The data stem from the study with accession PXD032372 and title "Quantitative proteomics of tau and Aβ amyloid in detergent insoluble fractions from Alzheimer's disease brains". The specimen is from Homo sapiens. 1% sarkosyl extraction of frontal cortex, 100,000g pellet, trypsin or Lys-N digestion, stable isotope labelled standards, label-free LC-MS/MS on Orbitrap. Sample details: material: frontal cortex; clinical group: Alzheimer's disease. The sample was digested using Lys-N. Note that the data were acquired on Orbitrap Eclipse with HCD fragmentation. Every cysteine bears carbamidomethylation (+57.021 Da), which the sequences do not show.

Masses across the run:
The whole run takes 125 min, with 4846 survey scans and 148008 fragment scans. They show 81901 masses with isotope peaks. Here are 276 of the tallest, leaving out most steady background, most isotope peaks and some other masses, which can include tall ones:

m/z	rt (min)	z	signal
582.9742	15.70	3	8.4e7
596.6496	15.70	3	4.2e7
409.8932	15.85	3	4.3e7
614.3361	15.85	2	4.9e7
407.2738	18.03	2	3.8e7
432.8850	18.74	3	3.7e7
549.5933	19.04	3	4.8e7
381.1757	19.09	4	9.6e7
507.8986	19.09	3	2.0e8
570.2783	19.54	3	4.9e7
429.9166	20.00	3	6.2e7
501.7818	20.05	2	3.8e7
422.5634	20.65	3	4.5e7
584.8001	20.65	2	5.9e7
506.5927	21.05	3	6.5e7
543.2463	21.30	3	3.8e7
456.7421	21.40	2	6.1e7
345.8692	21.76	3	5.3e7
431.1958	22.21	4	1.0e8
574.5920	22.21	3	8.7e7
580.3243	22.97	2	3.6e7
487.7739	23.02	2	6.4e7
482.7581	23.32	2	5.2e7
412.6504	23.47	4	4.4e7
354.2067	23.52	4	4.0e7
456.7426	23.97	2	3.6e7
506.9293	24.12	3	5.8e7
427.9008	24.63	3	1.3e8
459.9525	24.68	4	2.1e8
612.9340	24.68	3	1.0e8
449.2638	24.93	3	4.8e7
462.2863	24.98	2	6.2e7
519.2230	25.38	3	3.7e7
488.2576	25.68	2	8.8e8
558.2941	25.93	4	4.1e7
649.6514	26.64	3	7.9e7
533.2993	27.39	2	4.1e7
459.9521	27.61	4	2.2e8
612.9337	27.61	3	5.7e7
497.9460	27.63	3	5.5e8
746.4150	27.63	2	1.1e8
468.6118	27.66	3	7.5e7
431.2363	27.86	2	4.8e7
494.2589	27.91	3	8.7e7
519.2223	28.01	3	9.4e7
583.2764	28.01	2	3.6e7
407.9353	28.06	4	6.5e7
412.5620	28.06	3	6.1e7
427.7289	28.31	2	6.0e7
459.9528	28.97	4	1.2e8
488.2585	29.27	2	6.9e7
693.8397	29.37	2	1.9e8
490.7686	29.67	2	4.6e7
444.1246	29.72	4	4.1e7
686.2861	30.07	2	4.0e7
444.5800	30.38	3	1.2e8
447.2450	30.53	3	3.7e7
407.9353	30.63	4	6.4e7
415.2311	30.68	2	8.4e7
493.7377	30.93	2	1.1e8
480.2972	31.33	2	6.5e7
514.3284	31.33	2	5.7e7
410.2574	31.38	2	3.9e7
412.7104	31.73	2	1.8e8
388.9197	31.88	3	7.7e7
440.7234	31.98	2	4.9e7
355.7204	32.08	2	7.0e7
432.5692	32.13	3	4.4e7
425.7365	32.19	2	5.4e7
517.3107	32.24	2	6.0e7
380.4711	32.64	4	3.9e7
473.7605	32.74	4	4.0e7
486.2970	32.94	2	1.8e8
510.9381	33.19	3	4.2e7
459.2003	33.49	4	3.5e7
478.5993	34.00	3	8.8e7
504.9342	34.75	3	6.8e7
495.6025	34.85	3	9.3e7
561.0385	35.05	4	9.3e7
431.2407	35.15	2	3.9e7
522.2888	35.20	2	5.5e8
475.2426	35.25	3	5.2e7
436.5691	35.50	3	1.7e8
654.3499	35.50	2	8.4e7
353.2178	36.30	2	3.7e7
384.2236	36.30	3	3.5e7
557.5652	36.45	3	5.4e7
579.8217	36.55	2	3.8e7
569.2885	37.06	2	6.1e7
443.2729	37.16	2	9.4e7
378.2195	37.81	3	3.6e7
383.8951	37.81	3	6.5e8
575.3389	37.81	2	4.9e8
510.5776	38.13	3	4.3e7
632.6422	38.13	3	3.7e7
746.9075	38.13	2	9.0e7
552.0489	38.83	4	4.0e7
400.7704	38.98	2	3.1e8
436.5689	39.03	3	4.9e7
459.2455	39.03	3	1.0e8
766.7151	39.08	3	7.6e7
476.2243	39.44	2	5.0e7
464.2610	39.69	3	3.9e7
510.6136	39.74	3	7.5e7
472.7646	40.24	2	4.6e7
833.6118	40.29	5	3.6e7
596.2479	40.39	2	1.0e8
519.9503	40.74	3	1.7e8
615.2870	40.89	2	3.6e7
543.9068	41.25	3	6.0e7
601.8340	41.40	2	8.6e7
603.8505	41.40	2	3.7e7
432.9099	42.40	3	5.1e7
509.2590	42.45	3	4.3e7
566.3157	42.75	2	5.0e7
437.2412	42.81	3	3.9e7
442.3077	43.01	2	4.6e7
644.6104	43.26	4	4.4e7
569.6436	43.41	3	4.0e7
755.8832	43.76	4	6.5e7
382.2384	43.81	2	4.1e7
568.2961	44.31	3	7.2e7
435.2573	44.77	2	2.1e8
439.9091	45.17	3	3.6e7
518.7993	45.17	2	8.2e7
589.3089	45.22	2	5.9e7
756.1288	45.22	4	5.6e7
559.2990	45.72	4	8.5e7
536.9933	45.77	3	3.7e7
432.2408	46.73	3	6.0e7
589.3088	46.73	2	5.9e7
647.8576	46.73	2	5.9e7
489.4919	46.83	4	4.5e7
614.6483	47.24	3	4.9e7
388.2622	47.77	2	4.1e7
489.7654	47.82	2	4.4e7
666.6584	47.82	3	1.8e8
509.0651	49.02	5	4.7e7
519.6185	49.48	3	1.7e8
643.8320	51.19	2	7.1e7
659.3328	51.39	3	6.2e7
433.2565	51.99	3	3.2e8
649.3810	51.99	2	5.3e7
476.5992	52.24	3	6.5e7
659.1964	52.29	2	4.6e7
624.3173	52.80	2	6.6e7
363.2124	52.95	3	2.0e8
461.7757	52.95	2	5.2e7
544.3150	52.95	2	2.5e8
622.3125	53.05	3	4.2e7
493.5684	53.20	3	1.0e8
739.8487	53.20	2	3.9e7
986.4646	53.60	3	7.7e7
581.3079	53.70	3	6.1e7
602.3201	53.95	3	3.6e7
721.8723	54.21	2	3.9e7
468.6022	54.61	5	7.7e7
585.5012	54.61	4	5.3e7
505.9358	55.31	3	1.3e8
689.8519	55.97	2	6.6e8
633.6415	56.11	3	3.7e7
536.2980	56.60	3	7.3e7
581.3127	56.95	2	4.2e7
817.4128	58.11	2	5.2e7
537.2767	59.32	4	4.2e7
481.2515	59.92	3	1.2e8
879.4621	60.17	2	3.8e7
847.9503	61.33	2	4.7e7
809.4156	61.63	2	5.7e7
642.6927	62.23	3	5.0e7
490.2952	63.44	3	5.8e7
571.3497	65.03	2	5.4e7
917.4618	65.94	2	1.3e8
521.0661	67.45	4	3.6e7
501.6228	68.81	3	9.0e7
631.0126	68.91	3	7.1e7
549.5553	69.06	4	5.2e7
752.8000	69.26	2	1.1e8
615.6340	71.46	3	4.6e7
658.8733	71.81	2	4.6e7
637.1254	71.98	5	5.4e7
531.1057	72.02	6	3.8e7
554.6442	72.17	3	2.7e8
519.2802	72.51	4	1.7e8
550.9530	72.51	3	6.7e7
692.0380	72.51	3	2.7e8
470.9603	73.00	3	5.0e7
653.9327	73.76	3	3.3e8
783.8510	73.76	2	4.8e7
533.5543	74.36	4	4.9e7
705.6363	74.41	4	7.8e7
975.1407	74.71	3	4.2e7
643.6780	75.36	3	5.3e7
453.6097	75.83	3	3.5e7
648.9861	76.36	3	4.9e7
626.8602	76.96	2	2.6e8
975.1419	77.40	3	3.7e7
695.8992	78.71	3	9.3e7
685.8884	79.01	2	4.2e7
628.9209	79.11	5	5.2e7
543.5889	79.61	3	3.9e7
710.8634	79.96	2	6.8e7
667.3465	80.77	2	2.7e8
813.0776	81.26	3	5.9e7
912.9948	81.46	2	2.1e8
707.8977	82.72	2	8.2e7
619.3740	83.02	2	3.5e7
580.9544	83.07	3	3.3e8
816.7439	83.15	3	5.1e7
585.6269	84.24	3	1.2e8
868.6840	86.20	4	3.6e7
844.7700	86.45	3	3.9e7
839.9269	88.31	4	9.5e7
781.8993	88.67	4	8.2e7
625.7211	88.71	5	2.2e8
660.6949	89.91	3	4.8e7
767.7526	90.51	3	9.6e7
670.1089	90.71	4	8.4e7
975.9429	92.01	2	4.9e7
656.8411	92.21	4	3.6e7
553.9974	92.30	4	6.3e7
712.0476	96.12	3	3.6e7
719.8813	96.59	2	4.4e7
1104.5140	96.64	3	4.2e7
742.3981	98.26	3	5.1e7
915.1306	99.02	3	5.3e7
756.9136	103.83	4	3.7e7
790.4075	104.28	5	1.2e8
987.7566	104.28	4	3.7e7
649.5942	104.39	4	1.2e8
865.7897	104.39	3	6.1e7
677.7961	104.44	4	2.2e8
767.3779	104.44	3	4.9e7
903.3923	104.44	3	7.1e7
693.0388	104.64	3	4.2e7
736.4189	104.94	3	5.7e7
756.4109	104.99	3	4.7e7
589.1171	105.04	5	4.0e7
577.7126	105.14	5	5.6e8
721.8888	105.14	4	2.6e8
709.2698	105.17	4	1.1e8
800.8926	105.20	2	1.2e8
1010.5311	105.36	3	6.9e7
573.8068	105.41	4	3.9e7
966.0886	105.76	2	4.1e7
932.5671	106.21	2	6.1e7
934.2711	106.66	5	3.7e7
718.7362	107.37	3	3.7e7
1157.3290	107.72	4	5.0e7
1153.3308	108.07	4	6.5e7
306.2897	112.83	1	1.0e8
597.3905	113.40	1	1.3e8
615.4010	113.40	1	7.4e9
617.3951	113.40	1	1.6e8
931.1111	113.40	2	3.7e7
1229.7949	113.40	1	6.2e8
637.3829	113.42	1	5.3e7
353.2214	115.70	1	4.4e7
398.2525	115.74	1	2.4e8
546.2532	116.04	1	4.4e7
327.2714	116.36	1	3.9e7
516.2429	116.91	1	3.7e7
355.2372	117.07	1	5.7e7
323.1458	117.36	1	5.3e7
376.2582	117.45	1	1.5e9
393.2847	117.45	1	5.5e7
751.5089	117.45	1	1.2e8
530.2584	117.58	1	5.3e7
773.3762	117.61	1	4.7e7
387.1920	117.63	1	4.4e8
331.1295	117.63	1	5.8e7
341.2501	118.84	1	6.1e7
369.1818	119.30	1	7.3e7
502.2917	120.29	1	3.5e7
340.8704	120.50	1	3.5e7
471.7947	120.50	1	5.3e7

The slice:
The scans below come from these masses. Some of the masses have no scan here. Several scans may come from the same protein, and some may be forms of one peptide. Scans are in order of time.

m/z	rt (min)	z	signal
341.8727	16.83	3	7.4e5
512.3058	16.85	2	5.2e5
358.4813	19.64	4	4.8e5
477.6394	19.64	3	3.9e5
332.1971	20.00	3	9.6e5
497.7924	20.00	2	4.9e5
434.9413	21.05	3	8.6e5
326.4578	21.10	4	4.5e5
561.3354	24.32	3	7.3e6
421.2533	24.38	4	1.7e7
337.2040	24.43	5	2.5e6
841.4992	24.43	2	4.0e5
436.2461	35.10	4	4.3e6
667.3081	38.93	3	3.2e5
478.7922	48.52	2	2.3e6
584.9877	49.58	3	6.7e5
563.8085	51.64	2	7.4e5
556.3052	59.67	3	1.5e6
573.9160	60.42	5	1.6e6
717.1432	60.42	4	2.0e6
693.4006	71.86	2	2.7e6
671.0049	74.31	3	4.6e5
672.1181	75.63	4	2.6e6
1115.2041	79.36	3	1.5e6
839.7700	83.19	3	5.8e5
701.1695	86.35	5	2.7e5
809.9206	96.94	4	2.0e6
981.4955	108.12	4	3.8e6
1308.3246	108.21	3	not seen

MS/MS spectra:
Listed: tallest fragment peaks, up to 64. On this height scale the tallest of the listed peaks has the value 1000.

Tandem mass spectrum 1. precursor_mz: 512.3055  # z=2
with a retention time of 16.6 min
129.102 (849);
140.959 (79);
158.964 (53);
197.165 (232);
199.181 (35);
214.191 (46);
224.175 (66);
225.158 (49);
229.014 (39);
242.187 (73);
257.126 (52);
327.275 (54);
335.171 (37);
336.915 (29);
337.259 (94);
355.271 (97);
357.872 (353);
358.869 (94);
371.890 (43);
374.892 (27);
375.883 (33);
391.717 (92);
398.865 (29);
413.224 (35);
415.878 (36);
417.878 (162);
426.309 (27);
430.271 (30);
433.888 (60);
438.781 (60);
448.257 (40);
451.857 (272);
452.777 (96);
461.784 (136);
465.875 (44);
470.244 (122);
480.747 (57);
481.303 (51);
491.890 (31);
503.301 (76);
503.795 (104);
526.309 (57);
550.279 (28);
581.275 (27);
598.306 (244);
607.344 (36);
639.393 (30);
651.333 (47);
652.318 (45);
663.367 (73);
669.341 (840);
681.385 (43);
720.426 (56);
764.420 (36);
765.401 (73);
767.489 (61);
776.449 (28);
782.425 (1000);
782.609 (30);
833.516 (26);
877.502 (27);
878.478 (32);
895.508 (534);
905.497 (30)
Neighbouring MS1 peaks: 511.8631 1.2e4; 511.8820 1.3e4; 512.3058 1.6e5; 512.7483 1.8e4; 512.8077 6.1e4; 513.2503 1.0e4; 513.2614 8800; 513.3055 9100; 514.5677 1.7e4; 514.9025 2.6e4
Matched peaks:
257.13 y2
413.22 y3
470.24 y4
598.31 y5
669.34 y6
335.17 y6^2+
782.43 y7
391.72 y7^2+
895.51 y8
448.26 y8^2+
242.19 b2
355.27 b3
426.31 b4
767.49 b7
452.78 b8^2+
581.28 y5-NH3
651.33 y6-H2O
652.32 y6-NH3
764.42 y7-H2O
765.40 y7-NH3
877.50 y8-H2O
878.48 y8-NH3
224.18 b2-H2O
225.16 b2-NH3
337.26 b3-H2O
214.19 a2
327.28 a3
503.30 prec-H2O^2+
503.80 prec-NH3^2+
Proposed sequence: KLIAQGRHT, 99%
From: Acyl-coenzyme A thioesterase 13 (ACOT13, Q9NPJ3)

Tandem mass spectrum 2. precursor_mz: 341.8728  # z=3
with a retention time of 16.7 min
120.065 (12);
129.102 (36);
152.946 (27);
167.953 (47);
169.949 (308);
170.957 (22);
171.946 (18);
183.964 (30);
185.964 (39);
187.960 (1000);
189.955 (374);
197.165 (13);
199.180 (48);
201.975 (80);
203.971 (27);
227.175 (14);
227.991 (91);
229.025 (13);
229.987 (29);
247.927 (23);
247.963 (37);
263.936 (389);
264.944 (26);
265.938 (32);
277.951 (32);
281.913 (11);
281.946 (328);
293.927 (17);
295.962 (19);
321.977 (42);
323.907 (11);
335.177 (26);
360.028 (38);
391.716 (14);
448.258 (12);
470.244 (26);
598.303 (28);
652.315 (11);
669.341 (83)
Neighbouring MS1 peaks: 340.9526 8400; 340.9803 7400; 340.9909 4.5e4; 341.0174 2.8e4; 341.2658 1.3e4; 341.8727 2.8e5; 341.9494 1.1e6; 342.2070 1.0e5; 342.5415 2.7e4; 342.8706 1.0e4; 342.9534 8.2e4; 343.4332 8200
Same neutral mass as scan 1, at another charge and at about the same time. Recurring here: that scan's y4, y5, y6, y6^2+, y7^2+ and y8^2+.
Matched peaks:
120.07 y1
470.24 y4
598.30 y5
669.34 y6
335.18 y6^2+
391.72 y7^2+
448.26 y8^2+
652.32 y6-NH3
Proposed sequence: KLIAQGRHT, 90%
From: Acyl-coenzyme A thioesterase 13 (ACOT13, Q9NPJ3)

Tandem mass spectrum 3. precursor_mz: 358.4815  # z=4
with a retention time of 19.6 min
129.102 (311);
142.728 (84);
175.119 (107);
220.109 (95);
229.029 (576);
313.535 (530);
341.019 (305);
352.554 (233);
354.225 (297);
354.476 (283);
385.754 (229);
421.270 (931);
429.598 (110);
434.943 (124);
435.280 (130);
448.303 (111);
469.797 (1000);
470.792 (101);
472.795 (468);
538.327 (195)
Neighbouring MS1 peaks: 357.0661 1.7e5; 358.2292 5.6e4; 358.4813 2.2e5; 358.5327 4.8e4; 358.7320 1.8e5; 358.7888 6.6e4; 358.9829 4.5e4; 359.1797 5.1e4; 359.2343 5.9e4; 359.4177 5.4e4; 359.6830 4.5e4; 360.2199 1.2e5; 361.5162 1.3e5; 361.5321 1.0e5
Matched peaks:
175.12 y1
385.75 y6^2+
421.27 y7^2+
469.80 y8^2+
313.54 y8^3+
538.33 y9^2+
434.94 y11^3+
129.10 b2^2+
354.23 prec-NH3^4+
354.48 prec-NH3^4+ M+1
435.28 y11^3+ M+1
Proposed sequence: KKVHPAVVIRQR, 99%
From: Large ribosomal subunit protein uL14 (RPL23, P62829)

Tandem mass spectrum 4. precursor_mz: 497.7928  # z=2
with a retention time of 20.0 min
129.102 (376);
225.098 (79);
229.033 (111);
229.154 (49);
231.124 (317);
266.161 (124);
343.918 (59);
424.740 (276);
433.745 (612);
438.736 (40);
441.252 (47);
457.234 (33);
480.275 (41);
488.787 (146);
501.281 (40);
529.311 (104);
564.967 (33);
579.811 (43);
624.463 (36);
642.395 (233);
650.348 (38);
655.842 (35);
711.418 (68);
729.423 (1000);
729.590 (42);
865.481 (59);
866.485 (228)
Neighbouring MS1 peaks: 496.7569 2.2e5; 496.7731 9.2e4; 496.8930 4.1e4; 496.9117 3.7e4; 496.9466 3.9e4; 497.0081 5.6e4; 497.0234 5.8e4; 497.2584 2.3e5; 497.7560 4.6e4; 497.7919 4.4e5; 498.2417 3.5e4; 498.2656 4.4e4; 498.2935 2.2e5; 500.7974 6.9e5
Matched peaks:
229.15 y2
529.31 y5
642.40 y6
729.42 y7
866.49 y8
433.75 y8^2+
266.16 b2
711.42 y7-H2O
424.74 y8-H2O^2+
488.79 prec-H2O^2+
225.10 HS internal
Proposed sequence: KHSLSGRPL, 99%
From: Heterogeneous nuclear ribonucleoprotein M (HNRNPM, P52272)

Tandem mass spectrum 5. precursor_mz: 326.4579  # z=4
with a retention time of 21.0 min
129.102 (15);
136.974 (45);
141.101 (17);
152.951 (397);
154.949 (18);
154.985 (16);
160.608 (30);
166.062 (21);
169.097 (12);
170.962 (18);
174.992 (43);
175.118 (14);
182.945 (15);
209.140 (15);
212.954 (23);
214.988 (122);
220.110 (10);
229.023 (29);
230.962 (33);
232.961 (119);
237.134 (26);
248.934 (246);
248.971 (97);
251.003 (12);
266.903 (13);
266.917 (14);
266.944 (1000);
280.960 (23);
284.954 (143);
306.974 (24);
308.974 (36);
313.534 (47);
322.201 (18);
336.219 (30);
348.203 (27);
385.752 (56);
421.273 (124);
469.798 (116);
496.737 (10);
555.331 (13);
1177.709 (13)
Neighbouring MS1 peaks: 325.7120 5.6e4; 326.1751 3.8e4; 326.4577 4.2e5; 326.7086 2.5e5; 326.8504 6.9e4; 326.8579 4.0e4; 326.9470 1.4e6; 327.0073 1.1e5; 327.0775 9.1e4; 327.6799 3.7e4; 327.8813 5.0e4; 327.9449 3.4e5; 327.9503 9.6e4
Against scan 3, the neutral mass is about 128.09 Da lighter. Shared peaks include that scan's y1, y6^2+, y7^2+, y8^2+ and y8^3+.
Matched peaks:
175.12 y1
336.22 y5^2+
385.75 y6^2+
421.27 y7^2+
469.80 y8^2+
313.53 y8^3+
555.33 y4-NH3
348.20 b3-NH3
322.20 prec-NH3^4+
Proposed sequence: KVHPAVVIRQR, 90%
From: Large ribosomal subunit protein uL14 (RPL23, P62829)

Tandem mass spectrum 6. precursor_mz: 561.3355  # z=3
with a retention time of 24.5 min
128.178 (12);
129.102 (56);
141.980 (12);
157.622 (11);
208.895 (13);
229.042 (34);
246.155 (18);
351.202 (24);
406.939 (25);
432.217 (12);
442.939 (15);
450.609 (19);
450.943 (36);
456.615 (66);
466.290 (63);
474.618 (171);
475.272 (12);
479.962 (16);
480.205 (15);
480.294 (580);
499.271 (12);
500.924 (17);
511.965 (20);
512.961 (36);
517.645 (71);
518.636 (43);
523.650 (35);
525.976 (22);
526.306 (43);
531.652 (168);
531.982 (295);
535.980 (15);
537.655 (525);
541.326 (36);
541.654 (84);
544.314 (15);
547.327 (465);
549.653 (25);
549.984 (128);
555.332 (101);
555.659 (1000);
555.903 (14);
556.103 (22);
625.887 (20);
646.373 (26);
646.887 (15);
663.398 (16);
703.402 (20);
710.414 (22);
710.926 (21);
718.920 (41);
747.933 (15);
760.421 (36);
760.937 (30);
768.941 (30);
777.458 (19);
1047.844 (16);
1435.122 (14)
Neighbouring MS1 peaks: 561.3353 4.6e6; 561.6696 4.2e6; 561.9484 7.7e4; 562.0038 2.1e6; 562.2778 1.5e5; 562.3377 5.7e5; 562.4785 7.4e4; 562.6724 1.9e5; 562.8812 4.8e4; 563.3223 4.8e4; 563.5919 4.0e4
Matched peaks:
246.16 y2
432.22 y4
351.20 y6^2+
663.40 y11^2+
480.29 y12^3+
777.46 y13^2+
518.64 y13^3+
625.89 b10^2+
718.92 b12^2+
710.93 y12-H2O^2+
768.94 y13-NH3^2+
710.41 b12-NH3^2+
555.33 prec-H2O^3+
555.66 prec-NH3^3+
499.27 RGER internal
Proposed sequence: KDIQLARRIRGERA, 90%
From: Histone H3.3 (H3-3A, P84243) (or a close relative)

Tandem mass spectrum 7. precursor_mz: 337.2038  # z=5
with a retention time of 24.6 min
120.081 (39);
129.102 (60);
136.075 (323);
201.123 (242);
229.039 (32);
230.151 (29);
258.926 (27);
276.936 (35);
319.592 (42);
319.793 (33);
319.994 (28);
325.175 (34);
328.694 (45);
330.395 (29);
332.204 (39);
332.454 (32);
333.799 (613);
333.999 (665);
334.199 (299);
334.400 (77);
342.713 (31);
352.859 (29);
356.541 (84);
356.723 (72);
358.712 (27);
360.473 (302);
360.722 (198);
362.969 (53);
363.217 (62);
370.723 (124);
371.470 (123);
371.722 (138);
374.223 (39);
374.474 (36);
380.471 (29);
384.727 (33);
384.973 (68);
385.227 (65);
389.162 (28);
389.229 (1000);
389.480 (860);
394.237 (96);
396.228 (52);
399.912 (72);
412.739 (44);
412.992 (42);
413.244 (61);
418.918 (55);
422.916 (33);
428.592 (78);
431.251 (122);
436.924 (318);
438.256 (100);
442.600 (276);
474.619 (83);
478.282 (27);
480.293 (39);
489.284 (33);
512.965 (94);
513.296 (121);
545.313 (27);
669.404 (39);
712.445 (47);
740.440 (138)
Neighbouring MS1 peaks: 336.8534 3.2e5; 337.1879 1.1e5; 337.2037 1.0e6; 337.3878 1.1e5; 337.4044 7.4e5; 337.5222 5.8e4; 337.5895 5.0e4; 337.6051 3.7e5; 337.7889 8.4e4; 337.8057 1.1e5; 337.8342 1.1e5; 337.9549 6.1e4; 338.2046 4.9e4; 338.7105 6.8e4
Matched peaks:
399.91 y10^3+
442.60 y11^3+
480.29 y12^3+
413.24 b7^2+
333.80 prec-NH3^5+
334.00 prec-NH3^5+ M+1
334.20 prec-NH3^5+ M+2
334.40 prec-NH3^5+ M+3
Proposed sequence: KDIQLARRIRGERA, 90%
From: Histone H3.3 (H3-3A, P84243) (or a close relative)

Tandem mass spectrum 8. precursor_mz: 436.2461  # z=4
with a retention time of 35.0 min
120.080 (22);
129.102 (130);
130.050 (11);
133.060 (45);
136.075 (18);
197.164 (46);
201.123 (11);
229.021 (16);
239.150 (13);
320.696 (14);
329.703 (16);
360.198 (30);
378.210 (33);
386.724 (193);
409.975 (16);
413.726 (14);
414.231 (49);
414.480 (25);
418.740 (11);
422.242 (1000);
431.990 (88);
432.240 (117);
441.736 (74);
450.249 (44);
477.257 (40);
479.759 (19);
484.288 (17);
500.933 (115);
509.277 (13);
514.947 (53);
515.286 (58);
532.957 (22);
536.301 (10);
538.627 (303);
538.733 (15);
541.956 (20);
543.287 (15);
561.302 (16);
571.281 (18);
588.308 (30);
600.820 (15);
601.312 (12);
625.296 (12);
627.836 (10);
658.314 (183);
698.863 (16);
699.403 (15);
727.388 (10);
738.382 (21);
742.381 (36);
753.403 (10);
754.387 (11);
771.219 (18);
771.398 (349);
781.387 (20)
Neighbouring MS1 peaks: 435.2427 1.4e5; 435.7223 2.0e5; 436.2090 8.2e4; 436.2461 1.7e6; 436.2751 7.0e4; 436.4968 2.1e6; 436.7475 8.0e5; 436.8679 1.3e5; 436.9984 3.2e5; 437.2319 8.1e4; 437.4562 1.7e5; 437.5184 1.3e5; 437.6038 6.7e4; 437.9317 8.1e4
Matched peaks:
360.20 y3
588.31 y5
422.24 y7^2+
479.76 y8^2+
536.30 y9^2+
600.82 y10^2+
500.93 y13^3+
538.63 y14^3+
450.25 b8^2+
571.28 y5-NH3
727.39 y6-NH3
413.73 y7-NH3^2+
698.86 y12-NH3^2+
742.38 y13-NH3^2+
441.74 b8-NH3^2+
431.99 prec-NH3^4+
201.12 LS internal
484.29 IDVR internal
432.24 prec-NH3^4+ M+1
Proposed sequence: KLSGREIDVRIDRNA, 50%; KISGREIDVRLDRNA, 50%
Leucine and isoleucine cannot be told apart here.
From: Heterogeneous nuclear ribonucleoprotein M (HNRNPM, P52272) (or a close relative)

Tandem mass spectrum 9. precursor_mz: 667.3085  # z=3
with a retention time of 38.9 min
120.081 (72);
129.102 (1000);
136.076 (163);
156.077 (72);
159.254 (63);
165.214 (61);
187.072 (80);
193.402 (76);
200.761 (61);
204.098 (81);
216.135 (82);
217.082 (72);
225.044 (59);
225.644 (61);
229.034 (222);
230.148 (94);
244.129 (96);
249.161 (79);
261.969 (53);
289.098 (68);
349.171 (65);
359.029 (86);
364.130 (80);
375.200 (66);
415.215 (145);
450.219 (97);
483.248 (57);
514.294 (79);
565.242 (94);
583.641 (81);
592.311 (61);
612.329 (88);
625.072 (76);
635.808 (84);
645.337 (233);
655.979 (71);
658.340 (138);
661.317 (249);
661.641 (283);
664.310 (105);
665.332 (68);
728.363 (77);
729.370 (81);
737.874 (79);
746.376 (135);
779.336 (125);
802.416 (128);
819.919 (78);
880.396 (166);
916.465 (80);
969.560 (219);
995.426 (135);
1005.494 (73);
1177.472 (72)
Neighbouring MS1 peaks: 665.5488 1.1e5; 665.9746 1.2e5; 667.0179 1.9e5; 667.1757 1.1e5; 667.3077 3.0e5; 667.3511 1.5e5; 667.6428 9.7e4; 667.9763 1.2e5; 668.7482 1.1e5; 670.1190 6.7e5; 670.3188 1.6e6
Matched peaks:
349.17 y3
450.22 y4
565.24 y5
664.31 y6
779.34 y7
880.40 y8
995.43 y9
514.29 b5
645.34 b6
746.38 b7
1005.49 b10
244.13 y2-H2O
728.36 b7-H2O
729.37 b7-NH3
415.22 b8-H2O^2+
916.47 b9-H2O
661.64 prec-NH3^3+
Proposed sequence: KGLSQMTTSADTDVDTSKD, 99%
From: Beta-adducin (ADD2, P35612)

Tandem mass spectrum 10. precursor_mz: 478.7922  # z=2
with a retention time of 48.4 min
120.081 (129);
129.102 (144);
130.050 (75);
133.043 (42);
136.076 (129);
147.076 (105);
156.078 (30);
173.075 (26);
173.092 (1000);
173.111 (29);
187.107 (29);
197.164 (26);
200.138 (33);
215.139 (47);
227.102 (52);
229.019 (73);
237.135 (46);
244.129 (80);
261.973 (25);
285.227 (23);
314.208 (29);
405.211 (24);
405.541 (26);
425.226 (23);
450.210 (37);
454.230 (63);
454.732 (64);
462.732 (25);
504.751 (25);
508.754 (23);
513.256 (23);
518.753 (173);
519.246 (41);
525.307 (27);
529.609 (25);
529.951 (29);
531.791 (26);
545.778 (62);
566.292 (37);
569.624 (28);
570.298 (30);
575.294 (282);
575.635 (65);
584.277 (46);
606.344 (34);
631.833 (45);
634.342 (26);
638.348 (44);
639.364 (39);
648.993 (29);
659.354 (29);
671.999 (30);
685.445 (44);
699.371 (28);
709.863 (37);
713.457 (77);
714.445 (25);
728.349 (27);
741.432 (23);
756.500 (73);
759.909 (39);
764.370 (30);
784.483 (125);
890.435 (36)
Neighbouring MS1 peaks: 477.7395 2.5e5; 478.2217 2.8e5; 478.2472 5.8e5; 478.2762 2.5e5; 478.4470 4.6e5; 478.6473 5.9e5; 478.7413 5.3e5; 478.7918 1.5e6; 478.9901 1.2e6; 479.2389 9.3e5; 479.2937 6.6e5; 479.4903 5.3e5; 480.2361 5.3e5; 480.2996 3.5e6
Matched peaks:
173.09 y2
244.13 y3
713.46 b7
784.48 b8
756.50 a8
314.21 TLV internal
Proposed sequence: KITLVSAAPG, 60%; something else, 40%
From: Acyl-coenzyme A thioesterase 13 (ACOT13, Q9NPJ3), if the peptide is right

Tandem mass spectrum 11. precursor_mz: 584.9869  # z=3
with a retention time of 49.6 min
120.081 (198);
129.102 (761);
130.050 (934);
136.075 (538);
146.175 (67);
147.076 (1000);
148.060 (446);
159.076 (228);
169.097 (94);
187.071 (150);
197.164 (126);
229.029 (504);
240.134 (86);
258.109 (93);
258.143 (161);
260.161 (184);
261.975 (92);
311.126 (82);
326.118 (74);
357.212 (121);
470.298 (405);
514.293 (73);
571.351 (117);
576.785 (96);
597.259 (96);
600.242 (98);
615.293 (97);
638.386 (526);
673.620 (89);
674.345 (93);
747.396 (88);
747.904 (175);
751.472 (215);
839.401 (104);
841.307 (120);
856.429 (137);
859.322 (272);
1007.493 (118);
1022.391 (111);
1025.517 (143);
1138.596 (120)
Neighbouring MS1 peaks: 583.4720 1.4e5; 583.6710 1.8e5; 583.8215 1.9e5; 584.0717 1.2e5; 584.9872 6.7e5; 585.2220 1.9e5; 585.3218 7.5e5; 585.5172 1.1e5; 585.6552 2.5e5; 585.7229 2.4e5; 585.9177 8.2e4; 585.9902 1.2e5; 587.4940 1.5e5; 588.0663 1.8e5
Matched peaks:
147.08 y1
260.16 y2
258.14 b2
357.21 b3
470.30 b4
638.39 b6
751.47 b7
747.40 b13^2+
130.05 y1-NH3
856.43 y7-NH3
240.13 b2-H2O
169.10 PA internal
258.11 EQ internal
Proposed sequence: KEVLPALENNKEQIQ, 99%
From: Prefoldin subunit 2 (PFDN2, Q9UHV9)

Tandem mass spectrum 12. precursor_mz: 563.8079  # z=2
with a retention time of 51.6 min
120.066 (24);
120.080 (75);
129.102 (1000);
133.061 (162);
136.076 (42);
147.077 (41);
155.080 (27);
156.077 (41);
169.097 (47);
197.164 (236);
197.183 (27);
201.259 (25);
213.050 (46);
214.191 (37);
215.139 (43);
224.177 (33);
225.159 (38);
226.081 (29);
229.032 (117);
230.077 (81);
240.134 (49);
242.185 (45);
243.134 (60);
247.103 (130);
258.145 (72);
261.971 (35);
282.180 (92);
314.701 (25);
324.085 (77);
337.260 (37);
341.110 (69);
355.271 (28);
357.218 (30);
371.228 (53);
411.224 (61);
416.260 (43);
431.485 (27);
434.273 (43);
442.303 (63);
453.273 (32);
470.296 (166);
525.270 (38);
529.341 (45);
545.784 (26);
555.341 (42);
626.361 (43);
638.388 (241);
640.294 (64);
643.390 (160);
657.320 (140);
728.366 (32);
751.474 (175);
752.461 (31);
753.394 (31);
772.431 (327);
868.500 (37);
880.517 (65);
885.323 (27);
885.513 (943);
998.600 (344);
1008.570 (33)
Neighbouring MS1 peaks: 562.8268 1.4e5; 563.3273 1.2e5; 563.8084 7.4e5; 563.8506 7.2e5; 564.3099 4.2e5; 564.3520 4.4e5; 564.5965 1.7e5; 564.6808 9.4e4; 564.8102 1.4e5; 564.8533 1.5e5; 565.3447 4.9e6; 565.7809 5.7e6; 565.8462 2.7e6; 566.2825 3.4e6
Relative to scan 11, this peptide measures about 626.34 Da lighter. The peaks in common include scan 11's b2, b4, b6 and b7.
Matched peaks:
133.06 y1
247.10 y2
657.32 y6
258.15 b2
470.30 b4
638.39 b6
751.47 b7
880.52 b8
230.08 y2-NH3
640.29 y6-NH3
240.13 b2-H2O
453.27 b4-NH3
442.30 a4
282.18 LPA internal
411.22 PALE internal
525.27 PALEN internal
Proposed sequence: KEVLPALENN, 99%
From: Prefoldin subunit 2 (PFDN2, Q9UHV9)
Probable second peptide in the scan: KILENLRLQ/2 at m/z 563.85, with y1 147.08, b2 242.19, b3 355.27, y3 416.26, y5 643.39, y6 772.43, y7 885.51, y8 998.60

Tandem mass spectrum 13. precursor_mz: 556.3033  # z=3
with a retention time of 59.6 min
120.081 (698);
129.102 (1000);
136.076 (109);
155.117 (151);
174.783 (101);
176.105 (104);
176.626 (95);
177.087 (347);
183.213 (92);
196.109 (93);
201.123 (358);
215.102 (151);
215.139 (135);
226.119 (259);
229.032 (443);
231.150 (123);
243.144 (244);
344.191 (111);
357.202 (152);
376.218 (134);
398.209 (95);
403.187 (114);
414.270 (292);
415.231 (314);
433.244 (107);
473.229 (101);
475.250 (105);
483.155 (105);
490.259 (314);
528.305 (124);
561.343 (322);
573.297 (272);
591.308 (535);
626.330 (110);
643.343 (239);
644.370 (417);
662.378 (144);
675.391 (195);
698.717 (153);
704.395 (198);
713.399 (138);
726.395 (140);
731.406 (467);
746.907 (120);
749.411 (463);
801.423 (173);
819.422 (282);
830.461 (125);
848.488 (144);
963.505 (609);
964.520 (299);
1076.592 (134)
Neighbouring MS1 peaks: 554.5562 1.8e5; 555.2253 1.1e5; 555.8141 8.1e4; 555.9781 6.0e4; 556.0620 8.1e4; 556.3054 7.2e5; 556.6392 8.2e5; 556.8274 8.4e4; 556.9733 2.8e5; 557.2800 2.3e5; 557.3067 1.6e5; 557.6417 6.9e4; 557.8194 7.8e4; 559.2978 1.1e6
Matched peaks:
177.09 y2
376.22 y4
490.26 y5
591.31 y6
704.40 y7
819.42 y8
414.27 b4
561.34 b5
662.38 b6
749.41 b7
848.49 b8
963.51 b9
1076.59 b10
473.23 y5-NH3
573.30 y6-H2O
344.19 y7-NH3^2+
801.42 y8-H2O
644.37 b6-H2O
731.41 b7-H2O
830.46 b8-H2O
215.10 VD internal
215.14 TL internal
243.14 NK internal
415.23 TNKA internal
433.24 TLAF internal
120.08 imm. F
Proposed sequence: KTLAFTSVDLTNKATG, 99%
From: Acyl-coenzyme A thioesterase 13 (ACOT13, Q9NPJ3)

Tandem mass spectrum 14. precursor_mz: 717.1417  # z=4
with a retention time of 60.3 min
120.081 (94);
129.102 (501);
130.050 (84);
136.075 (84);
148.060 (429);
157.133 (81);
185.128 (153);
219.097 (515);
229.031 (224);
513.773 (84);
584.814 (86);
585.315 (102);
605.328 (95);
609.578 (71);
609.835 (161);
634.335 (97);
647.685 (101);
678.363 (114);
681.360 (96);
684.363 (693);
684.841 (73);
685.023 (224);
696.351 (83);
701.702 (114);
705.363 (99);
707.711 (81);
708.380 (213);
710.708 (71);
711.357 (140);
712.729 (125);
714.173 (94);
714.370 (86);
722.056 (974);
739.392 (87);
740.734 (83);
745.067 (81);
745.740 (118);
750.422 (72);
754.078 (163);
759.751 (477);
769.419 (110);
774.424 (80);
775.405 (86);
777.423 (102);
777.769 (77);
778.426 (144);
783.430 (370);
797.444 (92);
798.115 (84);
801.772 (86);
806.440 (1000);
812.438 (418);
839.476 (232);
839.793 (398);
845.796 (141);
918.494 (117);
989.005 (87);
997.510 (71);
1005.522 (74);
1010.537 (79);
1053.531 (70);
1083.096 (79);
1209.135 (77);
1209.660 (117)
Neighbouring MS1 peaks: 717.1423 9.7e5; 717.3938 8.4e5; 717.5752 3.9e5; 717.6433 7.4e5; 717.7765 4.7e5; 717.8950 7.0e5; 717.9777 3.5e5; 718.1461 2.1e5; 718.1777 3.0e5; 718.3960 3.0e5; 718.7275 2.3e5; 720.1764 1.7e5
Matched peaks:
148.06 y1
219.10 y2
769.42 b6
584.81 b9^2+
777.42 b13^2+
918.49 b16^2+
684.36 b18^3+
722.06 b19^3+
759.75 b20^3+
783.43 b21^3+
812.44 b22^3+
130.05 y1-H2O
1209.14 b22-H2O^2+
1209.66 b22-NH3^2+
157.13 LA-CO internal
185.13 LA internal
585.32 b9^2+ M+1
Proposed sequence: KIREQNRQDVKSAGPQSQLLASVIAE, 90%
From: Beta-adducin (ADD2, P35612)

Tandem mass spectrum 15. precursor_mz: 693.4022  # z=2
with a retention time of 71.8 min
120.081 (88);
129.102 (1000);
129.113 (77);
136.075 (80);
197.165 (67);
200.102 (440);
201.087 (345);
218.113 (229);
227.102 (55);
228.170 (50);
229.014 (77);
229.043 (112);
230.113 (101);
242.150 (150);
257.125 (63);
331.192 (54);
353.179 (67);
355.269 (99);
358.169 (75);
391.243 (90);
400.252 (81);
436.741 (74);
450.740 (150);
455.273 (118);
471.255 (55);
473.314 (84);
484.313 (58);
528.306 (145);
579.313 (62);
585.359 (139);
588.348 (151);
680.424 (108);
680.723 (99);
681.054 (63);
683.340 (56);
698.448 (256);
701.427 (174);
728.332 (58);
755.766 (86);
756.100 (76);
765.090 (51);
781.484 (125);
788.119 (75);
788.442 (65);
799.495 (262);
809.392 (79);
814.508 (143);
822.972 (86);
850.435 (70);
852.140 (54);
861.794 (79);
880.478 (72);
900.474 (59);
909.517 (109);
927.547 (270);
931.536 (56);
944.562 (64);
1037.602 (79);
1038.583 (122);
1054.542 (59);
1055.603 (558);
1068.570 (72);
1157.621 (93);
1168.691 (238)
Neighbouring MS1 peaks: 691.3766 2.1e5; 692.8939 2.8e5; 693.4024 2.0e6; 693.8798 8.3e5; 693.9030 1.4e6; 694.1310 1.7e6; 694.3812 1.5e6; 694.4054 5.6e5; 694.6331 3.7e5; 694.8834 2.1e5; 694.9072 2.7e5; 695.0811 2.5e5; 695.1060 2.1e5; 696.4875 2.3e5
Matched peaks:
218.11 y2
331.19 y3
355.27 b3
484.31 b4
585.36 b5
698.45 b6
799.50 b7
400.25 b7^2+
927.55 b8
1055.60 b9
528.31 b9^2+
1168.69 b10
200.10 y2-H2O
201.09 y2-NH3
680.42 b6-H2O
781.48 b7-H2O
391.24 b7-H2O^2+
455.27 b8-H2O^2+
1037.60 b9-H2O
1038.58 b9-NH3
230.11 TQ internal
242.15 QL internal
257.13 QQ internal
358.17 TQQ internal
471.26 LTQQ internal
Proposed sequence: KIIETLTQQLQA, 99%
From: Prefoldin subunit 2 (PFDN2, Q9UHV9)
Probable second peptide in the scan: KERVCNLIDSGTKEGASILLDGRKI/4 at m/z 693.88, with y5 588.35, y6 701.43, y7 814.51, b7 900.47

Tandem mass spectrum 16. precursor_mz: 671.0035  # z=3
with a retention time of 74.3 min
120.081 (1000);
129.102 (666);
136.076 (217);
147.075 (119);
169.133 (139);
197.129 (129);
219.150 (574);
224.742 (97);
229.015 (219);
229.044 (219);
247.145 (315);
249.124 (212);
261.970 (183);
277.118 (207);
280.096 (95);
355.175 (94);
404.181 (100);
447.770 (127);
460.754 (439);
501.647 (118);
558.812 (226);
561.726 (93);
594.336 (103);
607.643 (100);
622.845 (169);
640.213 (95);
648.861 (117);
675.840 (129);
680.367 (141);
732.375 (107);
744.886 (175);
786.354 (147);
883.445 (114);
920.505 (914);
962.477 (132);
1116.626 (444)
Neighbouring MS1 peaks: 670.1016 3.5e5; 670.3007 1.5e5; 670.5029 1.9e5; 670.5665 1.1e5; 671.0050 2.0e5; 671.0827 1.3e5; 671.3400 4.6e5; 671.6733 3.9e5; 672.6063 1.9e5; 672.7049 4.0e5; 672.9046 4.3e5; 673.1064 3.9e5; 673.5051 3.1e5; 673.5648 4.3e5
Matched peaks:
147.08 y1
355.18 y3
920.51 y8
460.75 y8^2+
1116.63 y10
558.81 y10^2+
594.34 y11^2+
622.85 y12^2+
680.37 y13^2+
744.89 y14^2+
247.15 b2
219.15 a2
169.13 PV-CO internal
197.13 PV internal
249.12 FE-CO internal
277.12 FE internal
120.08 imm. F
Proposed sequence: FVFEEDGAPVPALRQHAQ, 99%
From: Beta-adducin (ADD2, P35612)

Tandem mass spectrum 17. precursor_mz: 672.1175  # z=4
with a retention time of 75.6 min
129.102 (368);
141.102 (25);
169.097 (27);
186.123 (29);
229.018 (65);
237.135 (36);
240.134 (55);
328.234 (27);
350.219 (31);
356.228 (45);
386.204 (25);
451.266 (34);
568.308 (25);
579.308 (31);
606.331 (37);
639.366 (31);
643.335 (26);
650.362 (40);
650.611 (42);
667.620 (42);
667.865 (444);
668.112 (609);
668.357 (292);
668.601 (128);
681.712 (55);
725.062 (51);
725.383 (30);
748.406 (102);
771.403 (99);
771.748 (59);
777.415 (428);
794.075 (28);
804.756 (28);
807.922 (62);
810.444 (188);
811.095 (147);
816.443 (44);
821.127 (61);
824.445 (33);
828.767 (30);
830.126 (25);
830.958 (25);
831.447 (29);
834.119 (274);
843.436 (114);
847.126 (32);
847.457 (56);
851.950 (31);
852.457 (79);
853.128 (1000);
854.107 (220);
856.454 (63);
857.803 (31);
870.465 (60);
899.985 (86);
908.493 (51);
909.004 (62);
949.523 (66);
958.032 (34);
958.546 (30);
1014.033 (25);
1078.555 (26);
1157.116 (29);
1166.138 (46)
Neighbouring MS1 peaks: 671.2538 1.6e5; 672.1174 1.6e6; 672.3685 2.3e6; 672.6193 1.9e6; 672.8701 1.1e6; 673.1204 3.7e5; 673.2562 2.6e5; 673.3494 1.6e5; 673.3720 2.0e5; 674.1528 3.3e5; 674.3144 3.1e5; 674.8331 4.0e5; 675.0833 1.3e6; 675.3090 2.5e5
Matched peaks:
816.44 y14^2+
851.95 y15^2+
568.31 y15^3+
908.49 y16^2+
958.03 y17^2+
681.71 y18^3+
748.41 y20^3+
777.42 y21^3+
810.44 y22^3+
834.12 y23^3+
853.13 y24^3+
186.12 b2
356.23 b4
643.34 b7
771.40 b8
386.20 b8^2+
870.47 b9
807.92 y14-NH3^2+
843.44 y15-NH3^2+
899.99 y16-NH3^2+
949.52 y17-NH3^2+
1157.12 y21-NH3^2+
169.10 b2-NH3
240.13 b3-NH3
852.46 b9-H2O
328.23 a4
667.62 prec-H2O^4+
667.87 prec-NH3^4+
668.11 prec-NH3^4+ M+1
668.36 prec-NH3^4+ M+2
Proposed sequence: KGAVSAEQVIAGFNRLRQEQRGLAS, 90%
From: Prefoldin subunit 2 (PFDN2, Q9UHV9)

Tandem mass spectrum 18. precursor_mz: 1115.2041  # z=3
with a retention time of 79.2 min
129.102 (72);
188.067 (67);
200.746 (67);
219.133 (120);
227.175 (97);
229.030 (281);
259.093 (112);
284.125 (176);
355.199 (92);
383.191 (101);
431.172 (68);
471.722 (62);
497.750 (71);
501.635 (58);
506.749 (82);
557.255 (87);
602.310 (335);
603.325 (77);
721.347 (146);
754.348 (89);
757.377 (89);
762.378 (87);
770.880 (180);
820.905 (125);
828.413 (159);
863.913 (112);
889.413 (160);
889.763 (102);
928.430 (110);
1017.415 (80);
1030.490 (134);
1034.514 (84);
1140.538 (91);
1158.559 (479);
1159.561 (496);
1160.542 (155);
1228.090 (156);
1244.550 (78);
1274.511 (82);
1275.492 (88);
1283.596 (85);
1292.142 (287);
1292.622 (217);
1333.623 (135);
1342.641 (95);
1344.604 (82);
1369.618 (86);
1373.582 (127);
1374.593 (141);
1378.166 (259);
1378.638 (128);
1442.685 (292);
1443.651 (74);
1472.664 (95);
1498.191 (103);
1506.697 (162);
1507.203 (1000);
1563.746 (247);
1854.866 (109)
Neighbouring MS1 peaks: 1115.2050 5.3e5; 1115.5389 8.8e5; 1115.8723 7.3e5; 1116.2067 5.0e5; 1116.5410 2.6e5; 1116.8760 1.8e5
Matched peaks:
219.13 y2
762.38 y7
602.31 b6
828.41 b8
1030.49 b10
1158.56 b11
721.35 b14^2+
770.88 b15^2+
1506.70 b28^2+
1472.66 y13-H2O
1563.75 y29-H2O^2+
355.20 b4-NH3
506.75 b10-H2O^2+
1140.54 b11-H2O
1333.62 b25-NH3^2+
1498.19 b28-NH3^2+
284.13 PEG internal
383.19 PEGV internal
557.26 PETTQ internal
1159.56 b11 M+1
Proposed sequence: KAATTEPETTQPEGVVVN(deam)GREEEQTAEEILS, 85%; something else, 15%
From: Beta-adducin (ADD2, P35612)

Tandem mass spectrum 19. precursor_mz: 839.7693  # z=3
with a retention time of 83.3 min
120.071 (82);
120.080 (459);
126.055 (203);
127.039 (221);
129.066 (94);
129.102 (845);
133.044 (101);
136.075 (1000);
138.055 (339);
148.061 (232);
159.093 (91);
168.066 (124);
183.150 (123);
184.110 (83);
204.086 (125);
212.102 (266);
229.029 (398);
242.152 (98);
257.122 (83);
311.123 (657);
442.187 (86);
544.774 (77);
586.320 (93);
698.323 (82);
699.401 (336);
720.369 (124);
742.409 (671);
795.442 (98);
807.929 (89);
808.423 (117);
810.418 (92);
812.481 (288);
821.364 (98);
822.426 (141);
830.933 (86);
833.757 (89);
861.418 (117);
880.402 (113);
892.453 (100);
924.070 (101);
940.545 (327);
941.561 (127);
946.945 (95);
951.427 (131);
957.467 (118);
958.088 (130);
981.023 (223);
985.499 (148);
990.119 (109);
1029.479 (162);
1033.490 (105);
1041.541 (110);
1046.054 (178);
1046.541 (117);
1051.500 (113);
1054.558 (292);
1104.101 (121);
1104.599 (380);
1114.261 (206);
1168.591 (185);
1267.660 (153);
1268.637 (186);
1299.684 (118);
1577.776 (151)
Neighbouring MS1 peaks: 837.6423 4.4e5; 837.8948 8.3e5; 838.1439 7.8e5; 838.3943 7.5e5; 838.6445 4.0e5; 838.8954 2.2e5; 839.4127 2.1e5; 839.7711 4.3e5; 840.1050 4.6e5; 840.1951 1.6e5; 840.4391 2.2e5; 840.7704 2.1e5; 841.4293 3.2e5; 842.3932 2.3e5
Matched peaks:
148.06 y1
311.12 y2
1577.78 y13
586.32 b5
699.40 b6
812.48 b7
940.55 b8
795.44 b14^2+
981.02 b17^2+
1054.56 b18^2+
1104.10 b19^2+
120.08 b2-H2O^2+
1046.05 b18-NH3^2+
833.76 prec-H2O^3+
136.08 imm. Y
Proposed sequence: KQTEVLLQPNPNARIEEFVYE, 90%
From: Endophilin-B1 (SH3GLB1, Q9Y371)

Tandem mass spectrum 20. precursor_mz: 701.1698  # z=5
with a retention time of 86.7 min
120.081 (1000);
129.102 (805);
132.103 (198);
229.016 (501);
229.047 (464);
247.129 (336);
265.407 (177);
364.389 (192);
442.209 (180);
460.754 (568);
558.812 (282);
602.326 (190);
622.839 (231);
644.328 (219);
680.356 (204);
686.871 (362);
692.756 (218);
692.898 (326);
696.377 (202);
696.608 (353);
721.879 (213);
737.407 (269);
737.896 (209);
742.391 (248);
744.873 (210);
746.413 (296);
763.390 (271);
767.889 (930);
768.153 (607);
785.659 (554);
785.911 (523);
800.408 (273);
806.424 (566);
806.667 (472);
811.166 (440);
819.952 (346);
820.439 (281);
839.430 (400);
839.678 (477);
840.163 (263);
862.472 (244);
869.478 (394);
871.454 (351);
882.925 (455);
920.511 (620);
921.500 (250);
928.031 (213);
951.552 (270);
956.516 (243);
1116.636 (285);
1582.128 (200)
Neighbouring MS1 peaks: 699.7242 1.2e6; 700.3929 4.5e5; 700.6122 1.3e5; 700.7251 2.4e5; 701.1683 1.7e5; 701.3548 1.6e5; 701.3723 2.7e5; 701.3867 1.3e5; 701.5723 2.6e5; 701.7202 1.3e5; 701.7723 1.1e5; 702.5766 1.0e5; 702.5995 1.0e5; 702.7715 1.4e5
Against scan 16, the neutral mass is about 1490.82 Da heavier. The peaks in common include that scan's y8, y8^2+, y10, y10^2+, y12^2+, y13^2+ and y14^2+.
Matched peaks:
920.51 y8
460.75 y8^2+
1116.64 y10
558.81 y10^2+
622.84 y12^2+
680.36 y13^2+
744.87 y14^2+
882.93 y16^2+
746.41 b14^2+
819.95 b15^2+
869.48 b16^2+
806.42 y7-NH3
800.41 y15-H2O^2+
820.44 b7-H2O
602.33 b11-NH3^2+
737.41 b14-H2O^2+
737.90 b14-NH3^2+
120.08 imm. F
Proposed sequence: KHKSEVEIPATVTAFVFEEDGAPVPALRQHAQ, 90%
From: Beta-adducin (ADD2, P35612)

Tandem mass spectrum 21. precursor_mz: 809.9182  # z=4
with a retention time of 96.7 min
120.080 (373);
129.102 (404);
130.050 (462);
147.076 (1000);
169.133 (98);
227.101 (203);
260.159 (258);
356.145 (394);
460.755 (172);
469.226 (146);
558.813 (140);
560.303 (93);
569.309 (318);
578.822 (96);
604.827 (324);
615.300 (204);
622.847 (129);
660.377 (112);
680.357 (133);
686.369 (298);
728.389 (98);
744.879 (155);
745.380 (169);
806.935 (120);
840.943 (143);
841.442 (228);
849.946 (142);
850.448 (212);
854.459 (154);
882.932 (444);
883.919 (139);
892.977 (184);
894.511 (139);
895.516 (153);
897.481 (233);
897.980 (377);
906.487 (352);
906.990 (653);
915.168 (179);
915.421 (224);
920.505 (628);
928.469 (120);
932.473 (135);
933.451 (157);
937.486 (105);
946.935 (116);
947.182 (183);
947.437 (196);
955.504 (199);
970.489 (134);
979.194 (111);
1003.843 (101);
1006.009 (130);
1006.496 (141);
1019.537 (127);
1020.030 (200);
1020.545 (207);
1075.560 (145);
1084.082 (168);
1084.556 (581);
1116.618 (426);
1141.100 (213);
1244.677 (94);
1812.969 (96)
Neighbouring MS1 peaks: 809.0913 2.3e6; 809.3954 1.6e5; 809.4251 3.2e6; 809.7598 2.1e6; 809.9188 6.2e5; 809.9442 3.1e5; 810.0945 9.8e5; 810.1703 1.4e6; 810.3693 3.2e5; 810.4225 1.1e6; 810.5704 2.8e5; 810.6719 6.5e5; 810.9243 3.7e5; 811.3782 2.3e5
Relative to scan 20, this peptide measures about 265.17 Da lighter. Recurring here: that scan's y8, y8^2+, y10, y10^2+, y12^2+, y13^2+, y14^2+ and y16^2+.
Matched peaks:
147.08 y1
920.51 y8
460.76 y8^2+
1116.62 y10
558.81 y10^2+
1244.68 y12
622.85 y12^2+
680.36 y13^2+
744.88 y14^2+
882.93 y16^2+
932.47 y17^2+
1006.01 y18^2+
686.37 b6
854.46 b8
955.50 b9
130.05 y1-NH3
937.49 b9-H2O
569.31 b11-H2O^2+
604.83 b12-H2O^2+
728.39 b14-NH3^2+
120.08 imm. F
745.38 y14^2+ M+1
Proposed sequence: KSEVEIPATVTAFVFEEDGAPVPALRQHAQ, 90%
From: Beta-adducin (ADD2, P35612)

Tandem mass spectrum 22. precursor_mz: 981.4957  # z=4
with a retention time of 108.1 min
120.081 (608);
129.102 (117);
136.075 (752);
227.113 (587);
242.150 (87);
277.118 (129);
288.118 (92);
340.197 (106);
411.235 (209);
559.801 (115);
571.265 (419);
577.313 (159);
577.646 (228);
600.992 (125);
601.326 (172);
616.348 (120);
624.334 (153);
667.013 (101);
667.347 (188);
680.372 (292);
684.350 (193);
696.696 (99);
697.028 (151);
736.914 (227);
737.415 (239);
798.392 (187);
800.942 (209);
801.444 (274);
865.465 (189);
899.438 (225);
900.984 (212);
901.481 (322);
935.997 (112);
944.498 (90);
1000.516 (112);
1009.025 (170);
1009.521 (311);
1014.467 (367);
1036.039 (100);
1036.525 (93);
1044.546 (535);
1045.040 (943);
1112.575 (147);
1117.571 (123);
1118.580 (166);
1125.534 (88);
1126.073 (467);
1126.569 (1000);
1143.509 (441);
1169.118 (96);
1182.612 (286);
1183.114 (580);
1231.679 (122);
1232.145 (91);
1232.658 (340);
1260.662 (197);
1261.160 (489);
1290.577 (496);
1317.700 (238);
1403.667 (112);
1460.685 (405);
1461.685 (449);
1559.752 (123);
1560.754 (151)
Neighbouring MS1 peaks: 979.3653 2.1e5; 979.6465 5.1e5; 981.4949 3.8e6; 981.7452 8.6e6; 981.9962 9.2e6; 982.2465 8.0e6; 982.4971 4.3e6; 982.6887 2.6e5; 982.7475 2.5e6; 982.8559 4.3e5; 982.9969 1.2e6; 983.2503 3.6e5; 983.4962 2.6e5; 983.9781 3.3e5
Matched peaks:
227.11 y2
340.20 y3
411.24 y4
571.27 y5
684.35 y6
798.39 y7
899.44 y8
1014.47 y9
1143.51 y10
1290.58 y11
1403.67 y12
1460.69 y13
1559.75 y14
559.80 b10^2+
1231.68 b11
616.35 b11^2+
680.37 b13^2+
736.91 b14^2+
800.94 b15^2+
865.47 b16^2+
577.31 b16^3+
900.98 b17^2+
600.99 b17^3+
944.50 b18^2+
1009.03 b19^2+
1044.55 b20^2+
696.70 b20^3+
1126.07 b21^2+
1182.61 b22^2+
1232.15 b23^2+
1260.66 b24^2+
1000.52 b19-NH3^2+
242.15 LQ internal
277.12 FE internal
288.12 EAS internal
120.08 imm. F
136.08 imm. Y
577.65 b16^3+ M+1
601.33 b17^3+ M+1
697.03 b20^3+ M+1
737.42 b14^2+ M+1
801.44 b15^2+ M+1
901.48 b17^2+ M+1
1009.52 b19^2+ M+1
1045.04 b20^2+ M+1
1126.57 b21^2+ M+1
1183.11 b22^2+ M+1
1261.16 b24^2+ M+1
1461.69 y13 M+1
1560.75 y14 M+1
Proposed sequence: KTDLRFQSAAIGALQEASEAYLVGLFEDTNLCAIHA, 99%
From: Histone H3.3 (H3-3A, P84243)

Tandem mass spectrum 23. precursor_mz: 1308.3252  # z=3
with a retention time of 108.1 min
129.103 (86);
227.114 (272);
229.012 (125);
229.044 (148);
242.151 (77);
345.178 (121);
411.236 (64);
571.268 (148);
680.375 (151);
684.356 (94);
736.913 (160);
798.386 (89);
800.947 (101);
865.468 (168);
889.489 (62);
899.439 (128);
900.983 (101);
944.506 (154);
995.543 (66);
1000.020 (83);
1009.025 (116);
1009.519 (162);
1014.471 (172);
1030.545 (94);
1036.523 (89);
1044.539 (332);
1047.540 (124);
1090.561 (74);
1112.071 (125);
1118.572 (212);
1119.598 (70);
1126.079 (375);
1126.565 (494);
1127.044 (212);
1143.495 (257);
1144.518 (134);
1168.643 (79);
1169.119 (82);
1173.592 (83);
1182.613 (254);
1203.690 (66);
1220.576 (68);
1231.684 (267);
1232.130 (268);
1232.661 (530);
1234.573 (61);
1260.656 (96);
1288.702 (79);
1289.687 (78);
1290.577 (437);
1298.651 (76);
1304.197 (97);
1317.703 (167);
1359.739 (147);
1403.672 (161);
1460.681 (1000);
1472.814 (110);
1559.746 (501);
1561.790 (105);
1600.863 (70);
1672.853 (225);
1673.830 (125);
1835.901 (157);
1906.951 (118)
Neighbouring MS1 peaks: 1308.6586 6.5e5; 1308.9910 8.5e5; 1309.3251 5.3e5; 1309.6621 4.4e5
Same neutral mass as scan 22, at another charge and at about the same time. Shared peaks include scan 22's y7, y8, y9, y10, y11, y12, y13 and y14.
Matched peaks:
227.11 y2
411.24 y4
571.27 y5
684.36 y6
798.39 y7
899.44 y8
1014.47 y9
1143.50 y10
1290.58 y11
1403.67 y12
1460.68 y13
1559.75 y14
1672.85 y15
1835.90 y16
1906.95 y17
345.18 b3
889.49 b7
1047.54 b9
1231.68 b11
1288.70 b12
1359.74 b13
680.38 b13^2+
1472.81 b14
736.91 b14^2+
1600.86 b15
800.95 b15^2+
865.47 b16^2+
900.98 b17^2+
944.51 b18^2+
1009.03 b19^2+
1044.54 b20^2+
1126.08 b21^2+
1182.61 b22^2+
1232.13 b23^2+
1260.66 b24^2+
1030.55 b9-NH3
1000.02 b19-H2O^2+
1173.59 b22-H2O^2+
1203.69 a11
242.15 LQ internal
1009.52 b19^2+ M+1
Proposed sequence: KTDLRFQSAAIGALQEASEAYLVGLFEDTNLCAIHA, 99%
From: Histone H3.3 (H3-3A, P84243)

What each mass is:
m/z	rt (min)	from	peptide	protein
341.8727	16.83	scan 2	KLIAQGRHT	ACOT13
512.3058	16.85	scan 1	KLIAQGRHT	ACOT13
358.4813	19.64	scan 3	KKVHPAVVIRQR	RPL23
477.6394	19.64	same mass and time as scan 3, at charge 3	KKVHPAVVIRQR	RPL23
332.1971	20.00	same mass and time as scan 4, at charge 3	KHSLSGRPL	HNRNPM
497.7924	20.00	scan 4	KHSLSGRPL	HNRNPM
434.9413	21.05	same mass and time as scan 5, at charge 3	KVHPAVVIRQR	RPL23
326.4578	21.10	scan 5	KVHPAVVIRQR	RPL23
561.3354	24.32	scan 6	KDIQLARRIRGERA	H3-3A (or a close relative)
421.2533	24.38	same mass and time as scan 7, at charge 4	KDIQLARRIRGERA	H3-3A (or a close relative)
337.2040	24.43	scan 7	KDIQLARRIRGERA	H3-3A (or a close relative)
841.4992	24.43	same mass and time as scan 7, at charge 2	KDIQLARRIRGERA	H3-3A (or a close relative)
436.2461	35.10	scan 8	KLSGREIDVRIDRNA (I or L uncertain)	HNRNPM (or a close relative)
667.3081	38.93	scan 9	KGLSQMTTSADTDVDTSKD	ADD2
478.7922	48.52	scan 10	KITLVSAAPG (uncertain)	ACOT13, if the peptide is right
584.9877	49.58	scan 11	KEVLPALENNKEQIQ	PFDN2
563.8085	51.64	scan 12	KEVLPALENN	PFDN2
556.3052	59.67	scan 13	KTLAFTSVDLTNKATG	ACOT13
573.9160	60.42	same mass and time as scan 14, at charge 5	KIREQNRQDVKSAGPQSQLLASVIAE	ADD2
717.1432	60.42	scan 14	KIREQNRQDVKSAGPQSQLLASVIAE	ADD2
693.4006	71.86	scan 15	KIIETLTQQLQA	PFDN2
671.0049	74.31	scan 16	FVFEEDGAPVPALRQHAQ	ADD2
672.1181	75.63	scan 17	KGAVSAEQVIAGFNRLRQEQRGLAS	PFDN2
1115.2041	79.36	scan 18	KAATTEPETTQPEGVVVN(deam)GREEEQTAEEILS	ADD2
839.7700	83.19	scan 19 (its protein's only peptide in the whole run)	KQTEVLLQPNPNARIEEFVYE	SH3GLB1 (rests on one peptide)
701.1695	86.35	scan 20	KHKSEVEIPATVTAFVFEEDGAPVPALRQHAQ	ADD2
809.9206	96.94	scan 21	KSEVEIPATVTAFVFEEDGAPVPALRQHAQ	ADD2
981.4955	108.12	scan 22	KTDLRFQSAAIGALQEASEAYLVGLFEDTNLCAIHA	H3-3A
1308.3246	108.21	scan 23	KTDLRFQSAAIGALQEASEAYLVGLFEDTNLCAIHA	H3-3A

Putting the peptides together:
- Scans 1, 2 and 13: 2 peptides of Acyl-coenzyme A thioesterase 13 (ACOT13, Q9NPJ3). These scans cover residues 111-135 of its 140 residues. Scan 10 may belong here too.
- Scans 3 and 5: 2 peptides of Large ribosomal subunit protein uL14 (RPL23, P62829). These scans cover residues 74-85 of its 140 residues.
- Scans 4 and 8: 2 peptides of Heterogeneous nuclear ribonucleoprotein M (HNRNPM, P52272). These scans cover residues 134-142 and 716-730 of its 730 residues. 1 of the peptides could also come from a close relative.
- Scans 6, 7, 22 and 23: 2 peptides of Histone H3.3 (H3-3A, P84243). These scans cover residues 80-115 and 123-136 of its 136 residues. 1 of the peptides could also come from a close relative.
- Scans 9, 14, 16, 18, 20 and 21: 6 peptides of Beta-adducin (ADD2, P35612). These scans cover residues 393-424, 501-526 and 633-682 of its 726 residues.
- Scans 11, 12, 15 and 17: 4 peptides of Prefoldin subunit 2 (PFDN2, Q9UHV9). These scans cover residues 18-42 and 84-110 of its 154 residues.